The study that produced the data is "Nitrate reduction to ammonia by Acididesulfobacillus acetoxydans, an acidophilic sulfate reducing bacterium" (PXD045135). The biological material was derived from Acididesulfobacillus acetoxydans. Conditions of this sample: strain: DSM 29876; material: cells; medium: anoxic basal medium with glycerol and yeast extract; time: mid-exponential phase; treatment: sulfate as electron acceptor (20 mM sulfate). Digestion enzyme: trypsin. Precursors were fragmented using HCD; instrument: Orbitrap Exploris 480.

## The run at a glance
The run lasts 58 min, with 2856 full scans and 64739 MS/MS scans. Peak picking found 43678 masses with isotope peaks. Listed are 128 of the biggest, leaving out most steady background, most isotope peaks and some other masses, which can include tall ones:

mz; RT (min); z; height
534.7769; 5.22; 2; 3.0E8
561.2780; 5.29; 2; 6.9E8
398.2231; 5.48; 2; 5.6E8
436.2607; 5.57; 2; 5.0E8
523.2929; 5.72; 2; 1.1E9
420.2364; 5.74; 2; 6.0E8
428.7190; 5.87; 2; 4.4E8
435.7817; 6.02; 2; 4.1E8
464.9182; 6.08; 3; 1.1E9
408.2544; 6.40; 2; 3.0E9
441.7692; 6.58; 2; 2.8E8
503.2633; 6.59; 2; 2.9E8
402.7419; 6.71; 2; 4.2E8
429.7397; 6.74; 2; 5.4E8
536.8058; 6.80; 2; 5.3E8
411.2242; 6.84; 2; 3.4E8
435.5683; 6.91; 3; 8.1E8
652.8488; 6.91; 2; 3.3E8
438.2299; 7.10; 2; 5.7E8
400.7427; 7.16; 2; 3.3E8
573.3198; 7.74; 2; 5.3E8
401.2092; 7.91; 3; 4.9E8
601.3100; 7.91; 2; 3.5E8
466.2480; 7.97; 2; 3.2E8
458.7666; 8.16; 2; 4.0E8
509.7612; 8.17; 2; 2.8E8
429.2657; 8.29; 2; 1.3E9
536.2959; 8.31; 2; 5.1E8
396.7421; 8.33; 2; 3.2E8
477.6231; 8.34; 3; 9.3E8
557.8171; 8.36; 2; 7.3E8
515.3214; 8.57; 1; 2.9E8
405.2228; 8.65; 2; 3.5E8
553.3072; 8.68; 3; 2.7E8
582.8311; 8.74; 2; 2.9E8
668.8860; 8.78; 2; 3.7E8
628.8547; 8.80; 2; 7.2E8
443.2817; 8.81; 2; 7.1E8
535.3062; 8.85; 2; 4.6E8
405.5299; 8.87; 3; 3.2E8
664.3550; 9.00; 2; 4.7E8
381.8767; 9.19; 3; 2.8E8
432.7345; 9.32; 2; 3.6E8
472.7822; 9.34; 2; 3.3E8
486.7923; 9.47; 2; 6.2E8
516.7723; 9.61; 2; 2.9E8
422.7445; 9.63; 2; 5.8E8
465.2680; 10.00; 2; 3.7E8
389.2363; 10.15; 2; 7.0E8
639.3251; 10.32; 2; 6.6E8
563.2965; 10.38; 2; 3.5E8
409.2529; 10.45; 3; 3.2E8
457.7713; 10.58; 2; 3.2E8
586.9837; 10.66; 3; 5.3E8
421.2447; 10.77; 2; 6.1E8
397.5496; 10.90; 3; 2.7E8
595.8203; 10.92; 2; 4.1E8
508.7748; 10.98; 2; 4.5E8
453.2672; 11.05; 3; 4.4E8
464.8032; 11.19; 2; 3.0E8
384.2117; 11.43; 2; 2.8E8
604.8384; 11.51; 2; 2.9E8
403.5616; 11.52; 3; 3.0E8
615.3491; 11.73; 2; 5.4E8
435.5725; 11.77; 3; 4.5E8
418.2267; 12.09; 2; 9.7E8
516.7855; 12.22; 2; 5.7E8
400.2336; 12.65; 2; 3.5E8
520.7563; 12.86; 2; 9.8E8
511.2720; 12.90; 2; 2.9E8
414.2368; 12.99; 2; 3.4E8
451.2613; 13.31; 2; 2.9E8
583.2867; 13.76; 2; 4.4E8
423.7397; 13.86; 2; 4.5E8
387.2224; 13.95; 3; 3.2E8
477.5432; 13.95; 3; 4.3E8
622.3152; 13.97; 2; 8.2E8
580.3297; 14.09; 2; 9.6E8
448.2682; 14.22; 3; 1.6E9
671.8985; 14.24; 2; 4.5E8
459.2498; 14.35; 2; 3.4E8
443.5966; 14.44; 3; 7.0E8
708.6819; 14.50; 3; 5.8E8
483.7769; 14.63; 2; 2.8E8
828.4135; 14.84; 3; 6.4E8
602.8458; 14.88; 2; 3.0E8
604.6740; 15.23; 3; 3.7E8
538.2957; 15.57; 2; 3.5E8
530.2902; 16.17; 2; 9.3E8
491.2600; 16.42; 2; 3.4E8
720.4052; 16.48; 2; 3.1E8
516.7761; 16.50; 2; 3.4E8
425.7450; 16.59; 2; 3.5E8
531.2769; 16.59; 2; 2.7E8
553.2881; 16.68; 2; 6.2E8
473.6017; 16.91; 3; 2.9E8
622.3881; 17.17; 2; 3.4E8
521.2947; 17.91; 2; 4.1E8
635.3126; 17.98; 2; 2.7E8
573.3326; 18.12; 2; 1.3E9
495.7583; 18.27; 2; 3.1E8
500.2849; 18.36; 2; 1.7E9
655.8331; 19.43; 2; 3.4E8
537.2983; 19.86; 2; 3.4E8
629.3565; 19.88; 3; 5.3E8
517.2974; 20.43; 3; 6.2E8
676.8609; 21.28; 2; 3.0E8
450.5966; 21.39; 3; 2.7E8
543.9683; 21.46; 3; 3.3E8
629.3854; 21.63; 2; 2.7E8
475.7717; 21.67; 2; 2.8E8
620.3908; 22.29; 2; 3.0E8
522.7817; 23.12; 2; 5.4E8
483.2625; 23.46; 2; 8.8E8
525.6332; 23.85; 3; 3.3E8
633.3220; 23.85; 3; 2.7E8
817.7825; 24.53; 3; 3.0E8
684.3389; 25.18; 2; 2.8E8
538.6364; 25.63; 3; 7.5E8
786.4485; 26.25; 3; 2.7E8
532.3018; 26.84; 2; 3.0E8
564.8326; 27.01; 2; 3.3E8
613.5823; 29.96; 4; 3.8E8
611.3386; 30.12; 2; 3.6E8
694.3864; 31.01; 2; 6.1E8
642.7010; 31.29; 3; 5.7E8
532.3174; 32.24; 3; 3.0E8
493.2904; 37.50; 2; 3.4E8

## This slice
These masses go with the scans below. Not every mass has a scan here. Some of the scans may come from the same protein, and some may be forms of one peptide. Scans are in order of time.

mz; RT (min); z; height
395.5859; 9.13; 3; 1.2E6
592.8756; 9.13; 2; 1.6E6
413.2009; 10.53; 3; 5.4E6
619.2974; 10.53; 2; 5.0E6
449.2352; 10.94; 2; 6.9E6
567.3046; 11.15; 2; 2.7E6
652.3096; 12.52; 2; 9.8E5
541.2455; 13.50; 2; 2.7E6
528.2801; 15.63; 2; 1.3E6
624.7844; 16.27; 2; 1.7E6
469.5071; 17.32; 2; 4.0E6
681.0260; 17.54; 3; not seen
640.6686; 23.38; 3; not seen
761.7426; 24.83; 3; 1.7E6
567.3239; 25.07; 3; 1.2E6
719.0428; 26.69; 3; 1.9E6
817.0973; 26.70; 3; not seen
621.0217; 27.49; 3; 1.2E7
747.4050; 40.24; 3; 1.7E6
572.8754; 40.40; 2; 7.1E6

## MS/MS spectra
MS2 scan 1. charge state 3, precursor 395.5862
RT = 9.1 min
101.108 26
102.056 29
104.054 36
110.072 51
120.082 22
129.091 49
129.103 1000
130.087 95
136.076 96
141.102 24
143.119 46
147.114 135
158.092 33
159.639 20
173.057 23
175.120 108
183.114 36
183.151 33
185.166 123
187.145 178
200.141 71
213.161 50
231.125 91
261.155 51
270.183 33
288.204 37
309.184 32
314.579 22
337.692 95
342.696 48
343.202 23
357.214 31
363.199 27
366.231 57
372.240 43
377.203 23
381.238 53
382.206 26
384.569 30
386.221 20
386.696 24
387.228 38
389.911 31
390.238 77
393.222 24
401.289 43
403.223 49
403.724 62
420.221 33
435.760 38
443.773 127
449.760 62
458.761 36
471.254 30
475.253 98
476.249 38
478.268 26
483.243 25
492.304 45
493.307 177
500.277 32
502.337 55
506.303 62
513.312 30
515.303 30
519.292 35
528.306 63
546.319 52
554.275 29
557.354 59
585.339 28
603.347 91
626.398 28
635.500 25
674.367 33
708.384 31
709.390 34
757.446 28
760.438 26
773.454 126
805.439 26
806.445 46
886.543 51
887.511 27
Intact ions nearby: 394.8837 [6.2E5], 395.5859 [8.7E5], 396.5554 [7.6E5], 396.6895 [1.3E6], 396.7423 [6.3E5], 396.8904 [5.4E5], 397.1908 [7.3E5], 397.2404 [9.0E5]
Best candidate: AKVLGIKDVNK, 0.99
From: Fructose-1,6-bisphosphatase (DEACI_0376, A0A8S0W6D3)
Peak identities:
101.108	Imm-K
129.103	y1-H2O
130.087	y1-NH3
141.102	b3-H2O++
147.114	y1
183.114	b2-NH3
200.141	b2
261.155	y2
270.183	int. VLG
343.202	y3-NH3
357.214	int. IKD
387.228	y7++
389.911	precursor-NH3+++
443.773	y8++
475.253	y4
493.307	y9++
557.354	y10++
585.339	y5-H2O
603.347	y5
773.454	y7
886.543	y8

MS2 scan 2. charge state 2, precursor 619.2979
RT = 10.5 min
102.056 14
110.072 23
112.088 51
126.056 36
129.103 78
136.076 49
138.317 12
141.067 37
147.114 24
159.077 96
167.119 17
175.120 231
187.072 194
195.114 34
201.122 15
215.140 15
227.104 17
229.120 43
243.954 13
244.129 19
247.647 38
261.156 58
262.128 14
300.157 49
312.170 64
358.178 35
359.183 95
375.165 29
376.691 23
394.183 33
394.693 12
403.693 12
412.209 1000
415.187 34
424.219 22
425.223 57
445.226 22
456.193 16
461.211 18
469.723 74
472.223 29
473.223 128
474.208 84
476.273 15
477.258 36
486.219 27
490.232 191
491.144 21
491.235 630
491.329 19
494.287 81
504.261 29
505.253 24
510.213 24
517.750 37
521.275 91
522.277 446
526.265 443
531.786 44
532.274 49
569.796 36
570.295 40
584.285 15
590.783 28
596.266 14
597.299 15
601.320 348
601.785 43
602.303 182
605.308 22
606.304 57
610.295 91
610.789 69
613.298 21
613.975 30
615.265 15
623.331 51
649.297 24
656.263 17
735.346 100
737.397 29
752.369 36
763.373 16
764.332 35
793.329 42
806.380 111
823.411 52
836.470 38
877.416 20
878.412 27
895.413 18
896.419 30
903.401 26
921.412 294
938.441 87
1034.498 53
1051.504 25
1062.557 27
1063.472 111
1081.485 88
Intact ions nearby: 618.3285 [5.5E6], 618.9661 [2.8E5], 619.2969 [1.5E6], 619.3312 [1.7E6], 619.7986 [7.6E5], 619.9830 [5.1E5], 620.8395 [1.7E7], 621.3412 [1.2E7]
Best candidate: GEIDAEEYRR, 0.99
From: SHOCT domain protein (DEACI_1590, A0A8S0Y357)
Peak identities:
102.056	Imm-E
112.088	Imm-R-NH3
136.076	Imm-Y
159.077	a2
175.120	y1
187.072	b2
229.120	int. ID
300.157	b3
376.691	y5++
403.693	y6-NH3++
412.209	y6++
415.187	b4
461.211	y7-NH3++
469.723	y7++
476.273	y3-H2O
477.258	y3-NH3
486.219	b5
494.287	y3
517.750	y8-NH3++
526.265	y8++
590.783	y9++
606.304	y4-NH3
610.295	precursor-H2O++
610.789	precursor-NH3++
615.265	b6
623.331	y4
735.346	y5-NH3
752.369	y5
806.380	y6-NH3
823.411	y6
921.412	y7-NH3
938.441	y7
1034.498	y8-NH3
1063.472	b9

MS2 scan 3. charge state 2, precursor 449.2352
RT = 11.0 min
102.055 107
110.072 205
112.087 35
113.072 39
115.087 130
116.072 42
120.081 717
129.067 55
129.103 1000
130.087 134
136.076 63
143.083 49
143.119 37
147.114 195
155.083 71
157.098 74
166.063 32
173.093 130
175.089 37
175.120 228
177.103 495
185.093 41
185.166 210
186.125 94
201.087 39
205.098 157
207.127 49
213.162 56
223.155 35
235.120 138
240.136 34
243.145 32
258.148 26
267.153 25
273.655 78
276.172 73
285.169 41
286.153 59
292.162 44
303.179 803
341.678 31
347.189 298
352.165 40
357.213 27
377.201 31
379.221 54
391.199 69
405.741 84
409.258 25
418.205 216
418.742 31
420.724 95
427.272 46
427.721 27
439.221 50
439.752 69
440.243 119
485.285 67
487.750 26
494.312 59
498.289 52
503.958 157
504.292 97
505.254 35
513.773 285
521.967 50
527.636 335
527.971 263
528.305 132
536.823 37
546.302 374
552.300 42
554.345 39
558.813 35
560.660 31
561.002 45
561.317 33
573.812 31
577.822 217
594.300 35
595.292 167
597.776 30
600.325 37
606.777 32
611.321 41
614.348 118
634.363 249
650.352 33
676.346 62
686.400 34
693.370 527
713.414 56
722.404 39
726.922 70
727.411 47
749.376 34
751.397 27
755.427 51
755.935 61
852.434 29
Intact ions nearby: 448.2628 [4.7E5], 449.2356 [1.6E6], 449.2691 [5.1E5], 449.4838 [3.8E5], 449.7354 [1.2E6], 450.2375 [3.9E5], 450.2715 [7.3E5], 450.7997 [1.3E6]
Best candidate: GFFKDQR, 0.99
From: PRC-barrel domain protein (DEACI_0527, A0A8S0VVP1)
Peak identities:
112.087	Imm-R-NH3
120.081	Imm-F
175.120	y1
177.103	a2
205.098	b2
273.655	y4++
285.169	y2-H2O
286.153	y2-NH3
303.179	y2
347.189	y5++
352.165	b3
391.199	int. FKD
418.205	y3
420.724	y6++
546.302	y4
595.292	b5
676.346	y5-NH3
693.370	y5

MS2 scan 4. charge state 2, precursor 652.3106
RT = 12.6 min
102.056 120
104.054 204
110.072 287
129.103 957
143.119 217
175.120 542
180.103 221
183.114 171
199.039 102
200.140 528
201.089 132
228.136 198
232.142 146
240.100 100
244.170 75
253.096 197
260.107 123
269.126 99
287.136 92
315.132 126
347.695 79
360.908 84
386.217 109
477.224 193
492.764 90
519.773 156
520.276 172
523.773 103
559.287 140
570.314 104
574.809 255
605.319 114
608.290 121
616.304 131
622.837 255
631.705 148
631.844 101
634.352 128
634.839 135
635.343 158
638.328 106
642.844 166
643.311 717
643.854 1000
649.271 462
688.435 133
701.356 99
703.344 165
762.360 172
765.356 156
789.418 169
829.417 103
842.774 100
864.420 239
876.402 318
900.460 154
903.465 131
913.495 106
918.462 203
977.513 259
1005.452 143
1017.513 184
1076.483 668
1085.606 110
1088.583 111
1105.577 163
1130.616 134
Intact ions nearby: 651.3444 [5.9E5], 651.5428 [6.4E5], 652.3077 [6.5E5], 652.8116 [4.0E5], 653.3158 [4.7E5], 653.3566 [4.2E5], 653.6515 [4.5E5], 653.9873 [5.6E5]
Best candidate: QVAENLGDNGMR, 0.99
From: Bacterial group 1 Ig-like protein (DEACI_2012, A0A8S0XCA5)
Peak identities:
102.056	Imm-E
104.054	Imm-M
175.120	y1
200.140	a2
228.136	b2
315.132	int. AEN
477.224	y4
643.311	precursor-H2O++
649.271	y6
762.360	y7
876.402	y8
1005.452	y9
1076.483	y10

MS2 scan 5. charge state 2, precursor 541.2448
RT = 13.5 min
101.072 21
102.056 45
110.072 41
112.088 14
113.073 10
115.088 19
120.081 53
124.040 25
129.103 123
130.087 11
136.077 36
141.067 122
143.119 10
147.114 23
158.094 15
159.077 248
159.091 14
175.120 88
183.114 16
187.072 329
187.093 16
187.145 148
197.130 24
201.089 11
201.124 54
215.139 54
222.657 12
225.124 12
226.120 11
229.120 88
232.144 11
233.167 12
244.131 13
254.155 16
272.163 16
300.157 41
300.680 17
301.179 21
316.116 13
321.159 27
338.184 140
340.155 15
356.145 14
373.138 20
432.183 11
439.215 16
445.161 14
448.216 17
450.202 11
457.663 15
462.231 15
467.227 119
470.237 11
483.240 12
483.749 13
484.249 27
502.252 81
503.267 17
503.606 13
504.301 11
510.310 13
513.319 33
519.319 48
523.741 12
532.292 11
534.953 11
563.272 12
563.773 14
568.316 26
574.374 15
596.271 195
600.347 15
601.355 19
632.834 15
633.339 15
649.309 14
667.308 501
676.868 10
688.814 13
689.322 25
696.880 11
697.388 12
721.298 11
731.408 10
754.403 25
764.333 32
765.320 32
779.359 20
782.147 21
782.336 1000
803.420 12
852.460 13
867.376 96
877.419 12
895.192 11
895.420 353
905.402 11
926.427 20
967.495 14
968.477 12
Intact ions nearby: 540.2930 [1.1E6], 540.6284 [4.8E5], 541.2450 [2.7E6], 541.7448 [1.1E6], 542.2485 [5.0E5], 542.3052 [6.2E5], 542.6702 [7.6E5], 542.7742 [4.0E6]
Compared with scan 2, this peptide measures about 156.11 Da lighter. Shared peaks include that scan's b2, b3 and y1. Shifted by that mass: scan 2's y3 to 338.184 (y2 here), y4 to 467.227 (y3 here), y5 to 596.271 (y4 here), y6 to 667.308 (y5 here), y7 to 782.336 (y6 here).
Best candidate: GEIDAEEYR, 0.99
From: SHOCT domain protein (DEACI_1590, A0A8S0Y357)
Peak identities:
102.056	Imm-E
112.088	Imm-R-NH3
136.077	Imm-Y
158.094	y1-NH3
159.077	a2
175.120	y1
187.072	b2
201.089	int. AE
201.124	int. ID-CO
229.120	int. ID
272.163	a3
300.157	b3
316.116	int. DAE
321.159	y2-NH3
338.184	y2
445.161	int. DAEE
448.216	y7++
450.202	y3-NH3
467.227	y3
596.271	y4
667.308	y5
782.336	y6
895.420	y7

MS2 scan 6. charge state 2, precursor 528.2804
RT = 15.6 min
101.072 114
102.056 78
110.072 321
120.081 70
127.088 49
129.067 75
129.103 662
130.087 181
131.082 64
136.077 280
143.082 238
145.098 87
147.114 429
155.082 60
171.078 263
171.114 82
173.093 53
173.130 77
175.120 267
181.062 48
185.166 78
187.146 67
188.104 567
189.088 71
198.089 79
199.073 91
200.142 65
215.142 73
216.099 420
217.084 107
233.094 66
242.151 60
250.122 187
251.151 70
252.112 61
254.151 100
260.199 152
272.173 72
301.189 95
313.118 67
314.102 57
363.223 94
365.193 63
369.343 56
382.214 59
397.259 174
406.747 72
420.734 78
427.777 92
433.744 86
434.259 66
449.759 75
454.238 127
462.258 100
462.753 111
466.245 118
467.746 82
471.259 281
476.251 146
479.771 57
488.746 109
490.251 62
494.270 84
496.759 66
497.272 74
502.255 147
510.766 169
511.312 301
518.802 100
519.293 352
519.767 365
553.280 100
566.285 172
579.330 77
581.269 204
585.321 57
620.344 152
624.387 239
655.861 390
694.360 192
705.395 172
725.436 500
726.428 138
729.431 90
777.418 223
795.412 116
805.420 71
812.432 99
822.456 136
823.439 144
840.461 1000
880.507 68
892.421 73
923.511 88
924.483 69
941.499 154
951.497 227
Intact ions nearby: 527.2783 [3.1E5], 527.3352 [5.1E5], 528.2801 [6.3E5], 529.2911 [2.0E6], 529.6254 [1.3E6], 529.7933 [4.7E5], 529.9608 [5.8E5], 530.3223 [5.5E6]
Best candidate: unidentified

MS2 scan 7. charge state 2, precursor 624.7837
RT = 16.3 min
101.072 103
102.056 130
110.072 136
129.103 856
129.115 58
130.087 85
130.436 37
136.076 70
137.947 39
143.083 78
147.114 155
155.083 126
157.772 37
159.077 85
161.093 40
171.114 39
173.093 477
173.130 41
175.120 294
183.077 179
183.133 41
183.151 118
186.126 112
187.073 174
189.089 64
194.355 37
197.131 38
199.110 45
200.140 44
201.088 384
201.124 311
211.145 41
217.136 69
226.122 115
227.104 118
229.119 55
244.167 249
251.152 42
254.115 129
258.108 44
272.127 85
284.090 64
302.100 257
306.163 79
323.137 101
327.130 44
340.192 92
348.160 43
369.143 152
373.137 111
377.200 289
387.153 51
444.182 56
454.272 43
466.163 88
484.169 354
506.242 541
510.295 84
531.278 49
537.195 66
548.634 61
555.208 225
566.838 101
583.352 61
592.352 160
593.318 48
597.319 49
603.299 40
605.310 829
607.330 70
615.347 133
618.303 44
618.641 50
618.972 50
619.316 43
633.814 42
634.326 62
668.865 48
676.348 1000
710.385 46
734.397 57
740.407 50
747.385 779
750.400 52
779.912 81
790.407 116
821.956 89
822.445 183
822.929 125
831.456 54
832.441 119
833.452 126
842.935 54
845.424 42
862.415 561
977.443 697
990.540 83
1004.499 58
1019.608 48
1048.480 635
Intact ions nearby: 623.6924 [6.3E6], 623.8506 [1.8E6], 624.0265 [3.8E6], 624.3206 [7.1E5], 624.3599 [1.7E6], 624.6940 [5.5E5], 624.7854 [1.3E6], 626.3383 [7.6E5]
Best candidate: EAADDAAVEAMR, 0.99
From: Fructose-1,6-bisphosphatase (DEACI_0376, A0A8S0W6D3)
Peak identities:
102.056	a1
129.115	Imm-R
143.083	int. AA
159.077	int. AD-CO
171.114	int. AV
173.093	a2
175.120	y1
183.077	b2-H2O
187.073	int. AD
201.088	b2
201.124	int. VE-CO
229.119	int. VE
254.115	b3-H2O
258.108	int. AAD
272.127	b3
302.100	int. ADD
306.163	y2
369.143	b4-H2O
373.137	int. AADD
377.200	y3
387.153	b4
484.169	b5-H2O
506.242	y4
555.208	b6-H2O
605.310	y5
676.348	y6
747.385	y7
862.415	y8
977.443	y9
1048.480	y10

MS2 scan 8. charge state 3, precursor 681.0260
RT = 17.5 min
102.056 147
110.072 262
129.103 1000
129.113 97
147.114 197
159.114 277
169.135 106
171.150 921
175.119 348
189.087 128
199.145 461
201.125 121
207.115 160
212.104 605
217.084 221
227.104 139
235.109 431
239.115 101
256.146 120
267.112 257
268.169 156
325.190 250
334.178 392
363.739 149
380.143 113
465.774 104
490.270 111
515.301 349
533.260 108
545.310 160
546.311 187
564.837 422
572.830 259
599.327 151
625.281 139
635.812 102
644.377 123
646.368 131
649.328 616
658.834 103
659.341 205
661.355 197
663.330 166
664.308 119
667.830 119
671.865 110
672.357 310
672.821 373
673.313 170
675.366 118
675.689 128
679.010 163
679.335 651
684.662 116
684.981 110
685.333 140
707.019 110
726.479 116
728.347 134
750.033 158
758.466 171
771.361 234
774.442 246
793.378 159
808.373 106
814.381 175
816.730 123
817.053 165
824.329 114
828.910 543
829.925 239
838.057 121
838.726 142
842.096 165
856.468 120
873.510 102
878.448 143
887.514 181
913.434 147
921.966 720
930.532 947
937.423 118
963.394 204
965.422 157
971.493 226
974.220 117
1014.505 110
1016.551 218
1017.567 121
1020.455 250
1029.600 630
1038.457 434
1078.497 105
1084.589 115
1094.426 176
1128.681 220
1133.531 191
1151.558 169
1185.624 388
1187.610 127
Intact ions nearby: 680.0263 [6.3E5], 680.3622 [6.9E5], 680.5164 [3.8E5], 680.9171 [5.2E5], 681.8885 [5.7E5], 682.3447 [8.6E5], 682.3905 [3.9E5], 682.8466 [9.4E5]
Best candidate: VVSVGDDAITIDKESHVEK, 0.90
From: PRC-barrel domain protein (DEACI_0527, A0A8S0VVP1)
Peak identities:
102.056	Imm-E
110.072	Imm-H
129.103	y1-H2O
147.114	y1
171.150	a2
199.145	b2
268.169	b3-H2O
599.327	y5
728.347	y6
828.910	y15++
856.468	y7
878.448	y16++
913.434	y17-NH3++
921.966	y17++
971.493	y8
1084.589	y9
1185.624	y10
Likely interfering peptide: AYVVGVLKEGAEK (2+), giving b2 235.109, b3 334.178, b5 490.270, y5 533.260, y6 661.355, y7 774.442, y8 873.510, y9 930.532, y10 1029.600

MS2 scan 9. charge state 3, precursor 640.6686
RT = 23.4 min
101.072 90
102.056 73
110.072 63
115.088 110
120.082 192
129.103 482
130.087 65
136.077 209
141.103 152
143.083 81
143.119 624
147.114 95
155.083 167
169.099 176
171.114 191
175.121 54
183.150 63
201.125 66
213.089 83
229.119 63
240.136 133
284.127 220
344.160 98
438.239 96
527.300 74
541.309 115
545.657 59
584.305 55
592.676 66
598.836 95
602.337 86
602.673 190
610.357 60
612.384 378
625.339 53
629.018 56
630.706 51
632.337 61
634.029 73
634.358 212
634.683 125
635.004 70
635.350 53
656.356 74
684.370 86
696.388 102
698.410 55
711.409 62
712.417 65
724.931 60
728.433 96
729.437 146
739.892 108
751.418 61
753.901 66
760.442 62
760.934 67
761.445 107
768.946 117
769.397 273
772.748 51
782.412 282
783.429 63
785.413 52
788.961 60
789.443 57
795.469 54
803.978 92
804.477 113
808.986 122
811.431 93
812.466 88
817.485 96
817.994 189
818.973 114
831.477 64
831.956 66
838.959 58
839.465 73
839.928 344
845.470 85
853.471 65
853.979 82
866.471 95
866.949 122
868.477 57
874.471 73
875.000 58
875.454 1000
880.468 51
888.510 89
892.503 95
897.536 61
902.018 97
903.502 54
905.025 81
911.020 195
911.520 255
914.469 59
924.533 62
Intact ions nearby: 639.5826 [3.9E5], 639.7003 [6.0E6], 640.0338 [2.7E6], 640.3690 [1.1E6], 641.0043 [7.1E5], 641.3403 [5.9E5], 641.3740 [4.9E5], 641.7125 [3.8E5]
Best candidate: GIADGDVVRVFNGRGEMK, 0.90
From: Dimethyl sulfoxide reductase DmsA (DEACI_1722, A0A8S0WHC7)
Peak identities:
102.056	Imm-E
120.082	Imm-F
129.103	y1-H2O
130.087	y1-NH3
143.119	a2
147.114	y1
171.114	b2
696.388	y12++
753.901	y13++
782.412	y14++
839.928	y15++
875.454	y16++

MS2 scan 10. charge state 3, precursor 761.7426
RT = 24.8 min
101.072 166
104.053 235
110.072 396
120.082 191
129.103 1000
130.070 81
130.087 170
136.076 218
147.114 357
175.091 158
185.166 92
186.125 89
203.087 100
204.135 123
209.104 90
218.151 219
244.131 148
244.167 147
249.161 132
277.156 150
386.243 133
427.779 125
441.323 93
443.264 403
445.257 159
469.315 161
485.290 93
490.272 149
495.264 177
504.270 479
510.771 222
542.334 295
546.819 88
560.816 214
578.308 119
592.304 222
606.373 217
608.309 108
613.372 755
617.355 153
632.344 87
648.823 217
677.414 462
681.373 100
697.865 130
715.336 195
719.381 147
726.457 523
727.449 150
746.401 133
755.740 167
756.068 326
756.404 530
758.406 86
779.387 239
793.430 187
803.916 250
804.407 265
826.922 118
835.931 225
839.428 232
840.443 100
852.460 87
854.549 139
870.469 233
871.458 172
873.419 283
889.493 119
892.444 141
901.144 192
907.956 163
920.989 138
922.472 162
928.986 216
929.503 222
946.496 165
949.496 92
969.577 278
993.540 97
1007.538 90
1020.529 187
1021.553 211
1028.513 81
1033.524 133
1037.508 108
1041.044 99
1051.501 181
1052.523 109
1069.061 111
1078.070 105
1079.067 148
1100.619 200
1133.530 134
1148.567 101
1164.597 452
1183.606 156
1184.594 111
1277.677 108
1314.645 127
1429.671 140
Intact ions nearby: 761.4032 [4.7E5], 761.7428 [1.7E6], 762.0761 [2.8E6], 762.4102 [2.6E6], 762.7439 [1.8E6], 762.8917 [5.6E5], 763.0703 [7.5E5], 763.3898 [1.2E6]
Best candidate: KGGLLHAPDMYMDKIAVGPAAK, 0.99
From: Fructose-1,6-bisphosphatase (DEACI_0376, A0A8S0W6D3)
Peak identities:
104.053	Imm-M
110.072	Imm-H
129.103	y1-H2O
130.087	y1-NH3
136.076	Imm-Y
147.114	y1
186.125	b2
209.104	int. HA
218.151	y2
244.131	int. DK
386.243	y4
427.779	y9++
441.323	a5
443.264	y5
445.257	b9++
469.315	b5
485.290	y10++
510.771	b10++
542.334	y6
592.304	b11++
606.373	b6
613.372	y7
632.344	y12++
648.823	b12-H2O++
677.414	b7
697.865	y13++
715.336	b13++
726.457	y8
755.740	precursor-H2O+++
756.068	precursor-NH3+++
756.404	precursor-NH3+++ M+1
779.387	b14++
803.916	y15++
826.922	b15-H2O++
835.931	b15++
839.428	y16++
854.549	y9
871.458	b16++
889.493	b9
907.956	y17++
920.989	b17++
949.496	b18++
969.577	y10
1020.529	b10
1033.524	b20++
1041.044	y20-NH3++
1069.061	b21++
1078.070	y21++
1100.619	y11
1183.606	b11
1314.645	b12
1429.671	b13
Likely interfering peptide: GGQGKVEITHILEEGKGEFAGK (3+), giving y2 204.135, y6 608.309, y8 793.430, b9 870.469, y9 922.472, b10 1007.538, y11 1164.597, y12 1277.677

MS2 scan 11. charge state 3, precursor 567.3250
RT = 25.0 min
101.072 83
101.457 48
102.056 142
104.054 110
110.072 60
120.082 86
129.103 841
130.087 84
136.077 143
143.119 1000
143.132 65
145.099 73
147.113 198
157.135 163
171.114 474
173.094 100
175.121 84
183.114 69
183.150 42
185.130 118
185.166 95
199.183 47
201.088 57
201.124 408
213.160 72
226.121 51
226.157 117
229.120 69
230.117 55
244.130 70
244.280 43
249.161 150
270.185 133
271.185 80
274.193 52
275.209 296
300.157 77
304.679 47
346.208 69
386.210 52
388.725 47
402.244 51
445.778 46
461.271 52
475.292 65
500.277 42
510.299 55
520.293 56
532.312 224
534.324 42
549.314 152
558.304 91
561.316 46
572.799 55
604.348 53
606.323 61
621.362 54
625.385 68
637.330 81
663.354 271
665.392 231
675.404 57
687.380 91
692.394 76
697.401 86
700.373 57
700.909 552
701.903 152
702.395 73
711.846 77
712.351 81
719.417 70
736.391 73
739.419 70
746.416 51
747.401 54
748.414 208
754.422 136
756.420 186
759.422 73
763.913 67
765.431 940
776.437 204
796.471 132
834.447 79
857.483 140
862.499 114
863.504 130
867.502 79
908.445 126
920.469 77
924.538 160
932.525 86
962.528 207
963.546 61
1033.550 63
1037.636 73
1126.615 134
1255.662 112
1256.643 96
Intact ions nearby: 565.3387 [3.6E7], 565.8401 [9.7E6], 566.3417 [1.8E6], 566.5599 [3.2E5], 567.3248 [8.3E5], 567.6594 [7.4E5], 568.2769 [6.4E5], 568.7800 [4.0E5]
Best candidate: GLEAGRLVQLMAADKK, 0.99
From: 3-dehydroquinate synthase (aroB, A0A8S0W3E5)
Peak identities:
101.072	Imm-Q
102.056	Imm-E
104.054	Imm-M
129.103	y1-H2O
130.087	y1-NH3
143.119	a2
147.113	y1
171.114	b2
173.094	int. EA-CO
185.166	int. LV-CO
201.088	int. EA
213.160	int. LV
244.130	int. DK
275.209	y2
300.157	b3
388.725	y7++
461.271	y4
510.299	b10-H2O++
532.312	y5
561.316	precursor-H2O+++
663.354	y6
665.392	y12++
692.394	y13-NH3++
697.401	b7
700.909	y13++
756.420	y14-H2O++
765.431	y14++
776.437	y7
796.471	b8
924.538	b9

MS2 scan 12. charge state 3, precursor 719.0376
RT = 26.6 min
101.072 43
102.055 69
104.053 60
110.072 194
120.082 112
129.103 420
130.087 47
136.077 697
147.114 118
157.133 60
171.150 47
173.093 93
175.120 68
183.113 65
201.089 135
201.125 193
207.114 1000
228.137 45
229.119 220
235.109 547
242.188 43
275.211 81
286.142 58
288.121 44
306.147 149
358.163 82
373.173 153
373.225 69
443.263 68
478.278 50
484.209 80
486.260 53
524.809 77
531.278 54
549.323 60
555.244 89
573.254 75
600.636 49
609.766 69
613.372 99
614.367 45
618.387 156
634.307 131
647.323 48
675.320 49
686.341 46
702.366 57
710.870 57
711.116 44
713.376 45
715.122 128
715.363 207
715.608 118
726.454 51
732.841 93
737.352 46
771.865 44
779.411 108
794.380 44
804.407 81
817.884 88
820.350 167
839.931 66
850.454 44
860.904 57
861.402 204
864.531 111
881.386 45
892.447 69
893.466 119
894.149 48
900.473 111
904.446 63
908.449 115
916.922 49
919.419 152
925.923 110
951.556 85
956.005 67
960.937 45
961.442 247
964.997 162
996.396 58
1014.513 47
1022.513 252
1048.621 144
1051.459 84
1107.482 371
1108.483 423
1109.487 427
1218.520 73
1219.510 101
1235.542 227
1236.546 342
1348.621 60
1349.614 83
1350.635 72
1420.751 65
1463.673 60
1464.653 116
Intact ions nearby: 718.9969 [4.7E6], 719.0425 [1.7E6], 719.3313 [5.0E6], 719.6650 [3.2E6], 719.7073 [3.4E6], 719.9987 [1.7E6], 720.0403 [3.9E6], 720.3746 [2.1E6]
Relative to scan 10, the neutral mass is about 128.12 Da lighter. The peaks in common include that scan's y1, y5, y7 and y8.
Best candidate: GGLLHAPDMYMDKIAVGPAAK, 0.90
From: Fructose-1,6-bisphosphatase (DEACI_0376, A0A8S0W6D3)
Peak identities:
104.053	Imm-M
110.072	Imm-H
129.103	y1-H2O
130.087	y1-NH3
136.077	Imm-Y
147.114	y1
201.125	y2-NH3
228.137	b3
443.263	y5
478.278	b5
549.323	b6
613.372	y7
713.376	precursor-NH3+++
726.454	y8
892.447	b9
951.556	y10-H2O

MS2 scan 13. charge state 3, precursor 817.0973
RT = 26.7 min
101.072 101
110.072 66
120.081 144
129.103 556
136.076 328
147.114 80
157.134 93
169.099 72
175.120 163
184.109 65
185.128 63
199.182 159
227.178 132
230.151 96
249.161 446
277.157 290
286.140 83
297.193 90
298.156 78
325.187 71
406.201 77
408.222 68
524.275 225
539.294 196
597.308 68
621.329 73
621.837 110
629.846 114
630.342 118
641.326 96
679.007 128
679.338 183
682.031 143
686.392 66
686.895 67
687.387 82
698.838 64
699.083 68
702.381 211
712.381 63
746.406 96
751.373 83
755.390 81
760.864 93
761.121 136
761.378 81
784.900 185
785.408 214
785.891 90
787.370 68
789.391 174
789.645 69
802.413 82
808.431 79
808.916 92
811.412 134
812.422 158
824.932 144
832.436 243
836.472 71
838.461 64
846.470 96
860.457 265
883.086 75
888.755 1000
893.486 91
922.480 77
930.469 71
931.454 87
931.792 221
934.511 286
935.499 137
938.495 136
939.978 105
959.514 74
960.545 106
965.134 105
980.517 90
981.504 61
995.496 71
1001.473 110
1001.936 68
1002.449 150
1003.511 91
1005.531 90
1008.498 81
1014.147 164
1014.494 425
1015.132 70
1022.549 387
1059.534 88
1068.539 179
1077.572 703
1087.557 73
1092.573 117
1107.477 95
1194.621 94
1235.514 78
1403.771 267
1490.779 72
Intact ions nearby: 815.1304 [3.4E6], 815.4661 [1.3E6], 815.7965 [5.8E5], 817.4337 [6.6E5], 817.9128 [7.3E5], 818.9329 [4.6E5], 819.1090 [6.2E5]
Best candidate: YLEPAGVASASPLTSAPEEKLYR, 0.99
From: Dimethyl sulfoxide reductase DmsA (DEACI_1722, A0A8S0WHC7)
Peak identities:
136.076	Imm-Y
175.120	y1
249.161	a2
277.157	b2
325.187	int. PAGV
406.201	b3
597.308	y10++
682.031	y20+++
702.381	y12++
811.412	precursor-NH3+++
824.932	y15++
860.457	y16++
934.511	y7
938.495	y18++
1005.531	y8
1022.549	y20++
1092.573	y9
1403.771	y12
1490.779	y13

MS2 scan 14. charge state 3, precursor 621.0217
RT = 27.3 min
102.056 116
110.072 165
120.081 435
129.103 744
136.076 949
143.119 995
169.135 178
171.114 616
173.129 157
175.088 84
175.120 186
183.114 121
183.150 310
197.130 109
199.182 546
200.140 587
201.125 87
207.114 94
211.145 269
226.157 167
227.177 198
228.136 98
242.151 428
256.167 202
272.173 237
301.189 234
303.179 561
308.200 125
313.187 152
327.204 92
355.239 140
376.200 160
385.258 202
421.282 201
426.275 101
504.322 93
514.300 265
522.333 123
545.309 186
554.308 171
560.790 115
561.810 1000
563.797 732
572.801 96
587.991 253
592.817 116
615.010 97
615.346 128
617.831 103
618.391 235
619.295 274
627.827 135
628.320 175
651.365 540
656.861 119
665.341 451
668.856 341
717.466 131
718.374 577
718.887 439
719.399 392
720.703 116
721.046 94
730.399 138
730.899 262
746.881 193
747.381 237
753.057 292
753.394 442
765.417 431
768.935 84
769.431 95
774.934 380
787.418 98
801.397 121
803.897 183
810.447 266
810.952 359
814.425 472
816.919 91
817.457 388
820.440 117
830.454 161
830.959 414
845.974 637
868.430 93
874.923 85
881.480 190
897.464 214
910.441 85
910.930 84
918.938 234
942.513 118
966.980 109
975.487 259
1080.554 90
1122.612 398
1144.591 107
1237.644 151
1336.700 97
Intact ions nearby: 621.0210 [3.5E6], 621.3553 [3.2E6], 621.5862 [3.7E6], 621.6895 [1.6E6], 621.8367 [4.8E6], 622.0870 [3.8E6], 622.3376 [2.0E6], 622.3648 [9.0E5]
Best candidate: AVAALVVDPKGFFKDQR, 0.99
From: PRC-barrel domain protein (DEACI_0527, A0A8S0VVP1)
Peak identities:
120.081	Imm-F
143.119	a2
171.114	b2
175.120	y1
242.151	b3
256.167	int. AAL
303.179	y2
313.187	b4
355.239	int. VAAL
426.275	b5
561.810	y9++
615.010	precursor-H2O+++
615.346	precursor-NH3+++
668.856	y11++
774.934	y13++
810.447	y14++
810.952	y14++ M+1
845.974	y15++
897.464	y7
1122.612	y9
1237.644	y10
1336.700	y11

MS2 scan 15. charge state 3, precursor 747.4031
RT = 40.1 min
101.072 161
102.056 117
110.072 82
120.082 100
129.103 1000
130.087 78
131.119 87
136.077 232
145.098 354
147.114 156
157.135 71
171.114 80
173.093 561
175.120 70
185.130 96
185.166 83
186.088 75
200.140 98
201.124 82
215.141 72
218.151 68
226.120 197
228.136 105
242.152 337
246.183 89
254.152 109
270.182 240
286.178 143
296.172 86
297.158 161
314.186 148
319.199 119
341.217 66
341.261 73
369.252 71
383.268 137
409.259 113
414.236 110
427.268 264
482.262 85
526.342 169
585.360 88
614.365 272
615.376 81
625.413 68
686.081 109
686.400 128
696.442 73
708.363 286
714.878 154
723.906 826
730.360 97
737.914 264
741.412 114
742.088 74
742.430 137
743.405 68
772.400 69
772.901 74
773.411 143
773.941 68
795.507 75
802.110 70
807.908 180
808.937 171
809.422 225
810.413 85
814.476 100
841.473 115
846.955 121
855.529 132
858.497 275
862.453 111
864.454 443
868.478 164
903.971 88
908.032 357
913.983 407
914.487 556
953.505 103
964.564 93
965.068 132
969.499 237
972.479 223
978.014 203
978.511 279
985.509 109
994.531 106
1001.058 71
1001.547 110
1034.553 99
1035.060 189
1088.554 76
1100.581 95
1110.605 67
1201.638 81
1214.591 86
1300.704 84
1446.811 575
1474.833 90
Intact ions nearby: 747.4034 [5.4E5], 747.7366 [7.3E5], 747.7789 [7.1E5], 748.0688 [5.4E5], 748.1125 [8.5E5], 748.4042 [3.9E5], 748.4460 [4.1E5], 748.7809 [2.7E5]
Best candidate: TALQVLADTLNKYTPEYTAK, 0.99
From: Dimethyl sulfoxide reductase DmsA (DEACI_1722, A0A8S0WHC7)
Peak identities:
101.072	Imm-Q
102.056	Imm-E
129.103	y1-H2O
130.087	y1-NH3
136.077	Imm-Y
145.098	a2
147.114	y1
173.093	b2
200.140	y2-H2O
201.124	y2-NH3
218.151	y2
286.178	b3
297.158	y5-H2O++
319.199	y3
341.217	int. LQV
414.236	b4
482.262	y4
708.363	y6
714.878	y12++
741.412	precursor-H2O+++
772.400	y13++
772.901	y13++ M+1
807.908	y14++
809.422	y7
864.454	y15++
913.983	y16++
914.487	y16++ M+1
969.499	y17-NH3++
972.479	y8
978.014	y17++
978.511	y17++ M+1
1034.553	y18++
1035.060	y18++ M+1
1100.581	y9
1214.591	y10
Likely interfering peptide: ANKIVVAVPGGLKDFFPEIVK (3+), giving b2 186.088, y2 246.183, b3 314.186, b4 427.268, b5 526.342, y5 585.360, b7 696.442, y8 994.531, y13 1446.811

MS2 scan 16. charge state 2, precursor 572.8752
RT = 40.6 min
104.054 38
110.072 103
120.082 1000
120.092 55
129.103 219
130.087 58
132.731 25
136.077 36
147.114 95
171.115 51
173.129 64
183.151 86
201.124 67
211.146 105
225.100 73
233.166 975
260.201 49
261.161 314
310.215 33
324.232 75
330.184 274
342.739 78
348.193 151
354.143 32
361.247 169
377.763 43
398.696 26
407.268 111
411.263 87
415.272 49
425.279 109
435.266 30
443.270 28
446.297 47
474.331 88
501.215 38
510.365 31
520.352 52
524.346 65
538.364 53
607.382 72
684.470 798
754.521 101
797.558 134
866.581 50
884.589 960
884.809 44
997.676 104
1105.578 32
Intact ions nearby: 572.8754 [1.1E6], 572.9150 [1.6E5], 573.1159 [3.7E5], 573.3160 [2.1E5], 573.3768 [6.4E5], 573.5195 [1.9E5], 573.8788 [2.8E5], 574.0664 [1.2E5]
Best candidate: FLSLPIITLK, 0.99
From: PRC-barrel domain protein (DEACI_0527, A0A8S0VVP1)
Peak identities:
120.082	Imm-F
129.103	y1-H2O
130.087	y1-NH3
147.114	y1
173.129	int. LS-CO
183.151	int. LP-CO
201.124	int. LS
211.146	int. LP
233.166	a2
260.201	y2
261.161	b2
324.232	int. LPI
330.184	b3-H2O
342.739	y6++
348.193	b3
361.247	y3
411.263	int. LSLP
425.279	int. PIIT
443.270	b4-H2O
474.331	y4
538.364	int. PIITL
684.470	y6
797.558	y7
866.581	y8-H2O
884.589	y8
997.676	y9

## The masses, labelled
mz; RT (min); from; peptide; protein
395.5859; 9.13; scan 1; AKVLGIKDVNK; Fructose-1,6-bisphosphatase (A0A8S0W6D3)
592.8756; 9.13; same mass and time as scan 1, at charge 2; AKVLGIKDVNK; Fructose-1,6-bisphosphatase (A0A8S0W6D3)
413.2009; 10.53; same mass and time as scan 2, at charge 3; GEIDAEEYRR; SHOCT domain protein (A0A8S0Y357)
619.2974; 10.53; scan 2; GEIDAEEYRR; SHOCT domain protein (A0A8S0Y357)
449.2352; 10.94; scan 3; GFFKDQR; PRC-barrel domain protein (A0A8S0VVP1)
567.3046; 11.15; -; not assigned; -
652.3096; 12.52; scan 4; QVAENLGDNGMR; Bacterial group 1 Ig-like protein (A0A8S0XCA5)
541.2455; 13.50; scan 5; GEIDAEEYR; SHOCT domain protein (A0A8S0Y357)
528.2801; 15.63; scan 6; not assigned; -
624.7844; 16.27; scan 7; EAADDAAVEAMR; Fructose-1,6-bisphosphatase (A0A8S0W6D3)
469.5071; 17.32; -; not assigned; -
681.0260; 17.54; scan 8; VVSVGDDAITIDKESHVEK; PRC-barrel domain protein (A0A8S0VVP1)
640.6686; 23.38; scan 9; GIADGDVVRVFNGRGEMK; Dimethyl sulfoxide reductase DmsA (A0A8S0WHC7)
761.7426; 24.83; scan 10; KGGLLHAPDMYMDKIAVGPAAK; Fructose-1,6-bisphosphatase (A0A8S0W6D3)
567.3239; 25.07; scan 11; GLEAGRLVQLMAADKK; aroB
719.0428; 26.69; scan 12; GGLLHAPDMYMDKIAVGPAAK; Fructose-1,6-bisphosphatase (A0A8S0W6D3)
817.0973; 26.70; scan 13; YLEPAGVASASPLTSAPEEKLYR; Dimethyl sulfoxide reductase DmsA (A0A8S0WHC7)
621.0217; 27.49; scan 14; AVAALVVDPKGFFKDQR; PRC-barrel domain protein (A0A8S0VVP1)
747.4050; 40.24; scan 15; TALQVLADTLNKYTPEYTAK; Dimethyl sulfoxide reductase DmsA (A0A8S0WHC7)
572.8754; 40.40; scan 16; FLSLPIITLK; PRC-barrel domain protein (A0A8S0VVP1)

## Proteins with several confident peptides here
- Scans 1, 7, 10 and 12: 4 peptides of Fructose-1,6-bisphosphatase (DEACI_0376, A0A8S0W6D3). These scans cover residues 30-41, 109-130 and 243-253 of its 324 residues.
- Scans 2 and 5: 2 peptides of SHOCT domain protein (DEACI_1590, A0A8S0Y357). These scans cover residues 75-84 of its 91 residues.
- Scans 3, 8, 14 and 16: 4 peptides of PRC-barrel domain protein (DEACI_0527, A0A8S0VVP1). These scans cover residues 7-16, 35-51 and 58-76 of its 256 residues.
- Scans 9, 13 and 15: 3 peptides of Dimethyl sulfoxide reductase DmsA (DEACI_1722, A0A8S0WHC7). These scans cover residues 29-51, 377-396 and 739-756 of its 826 residues.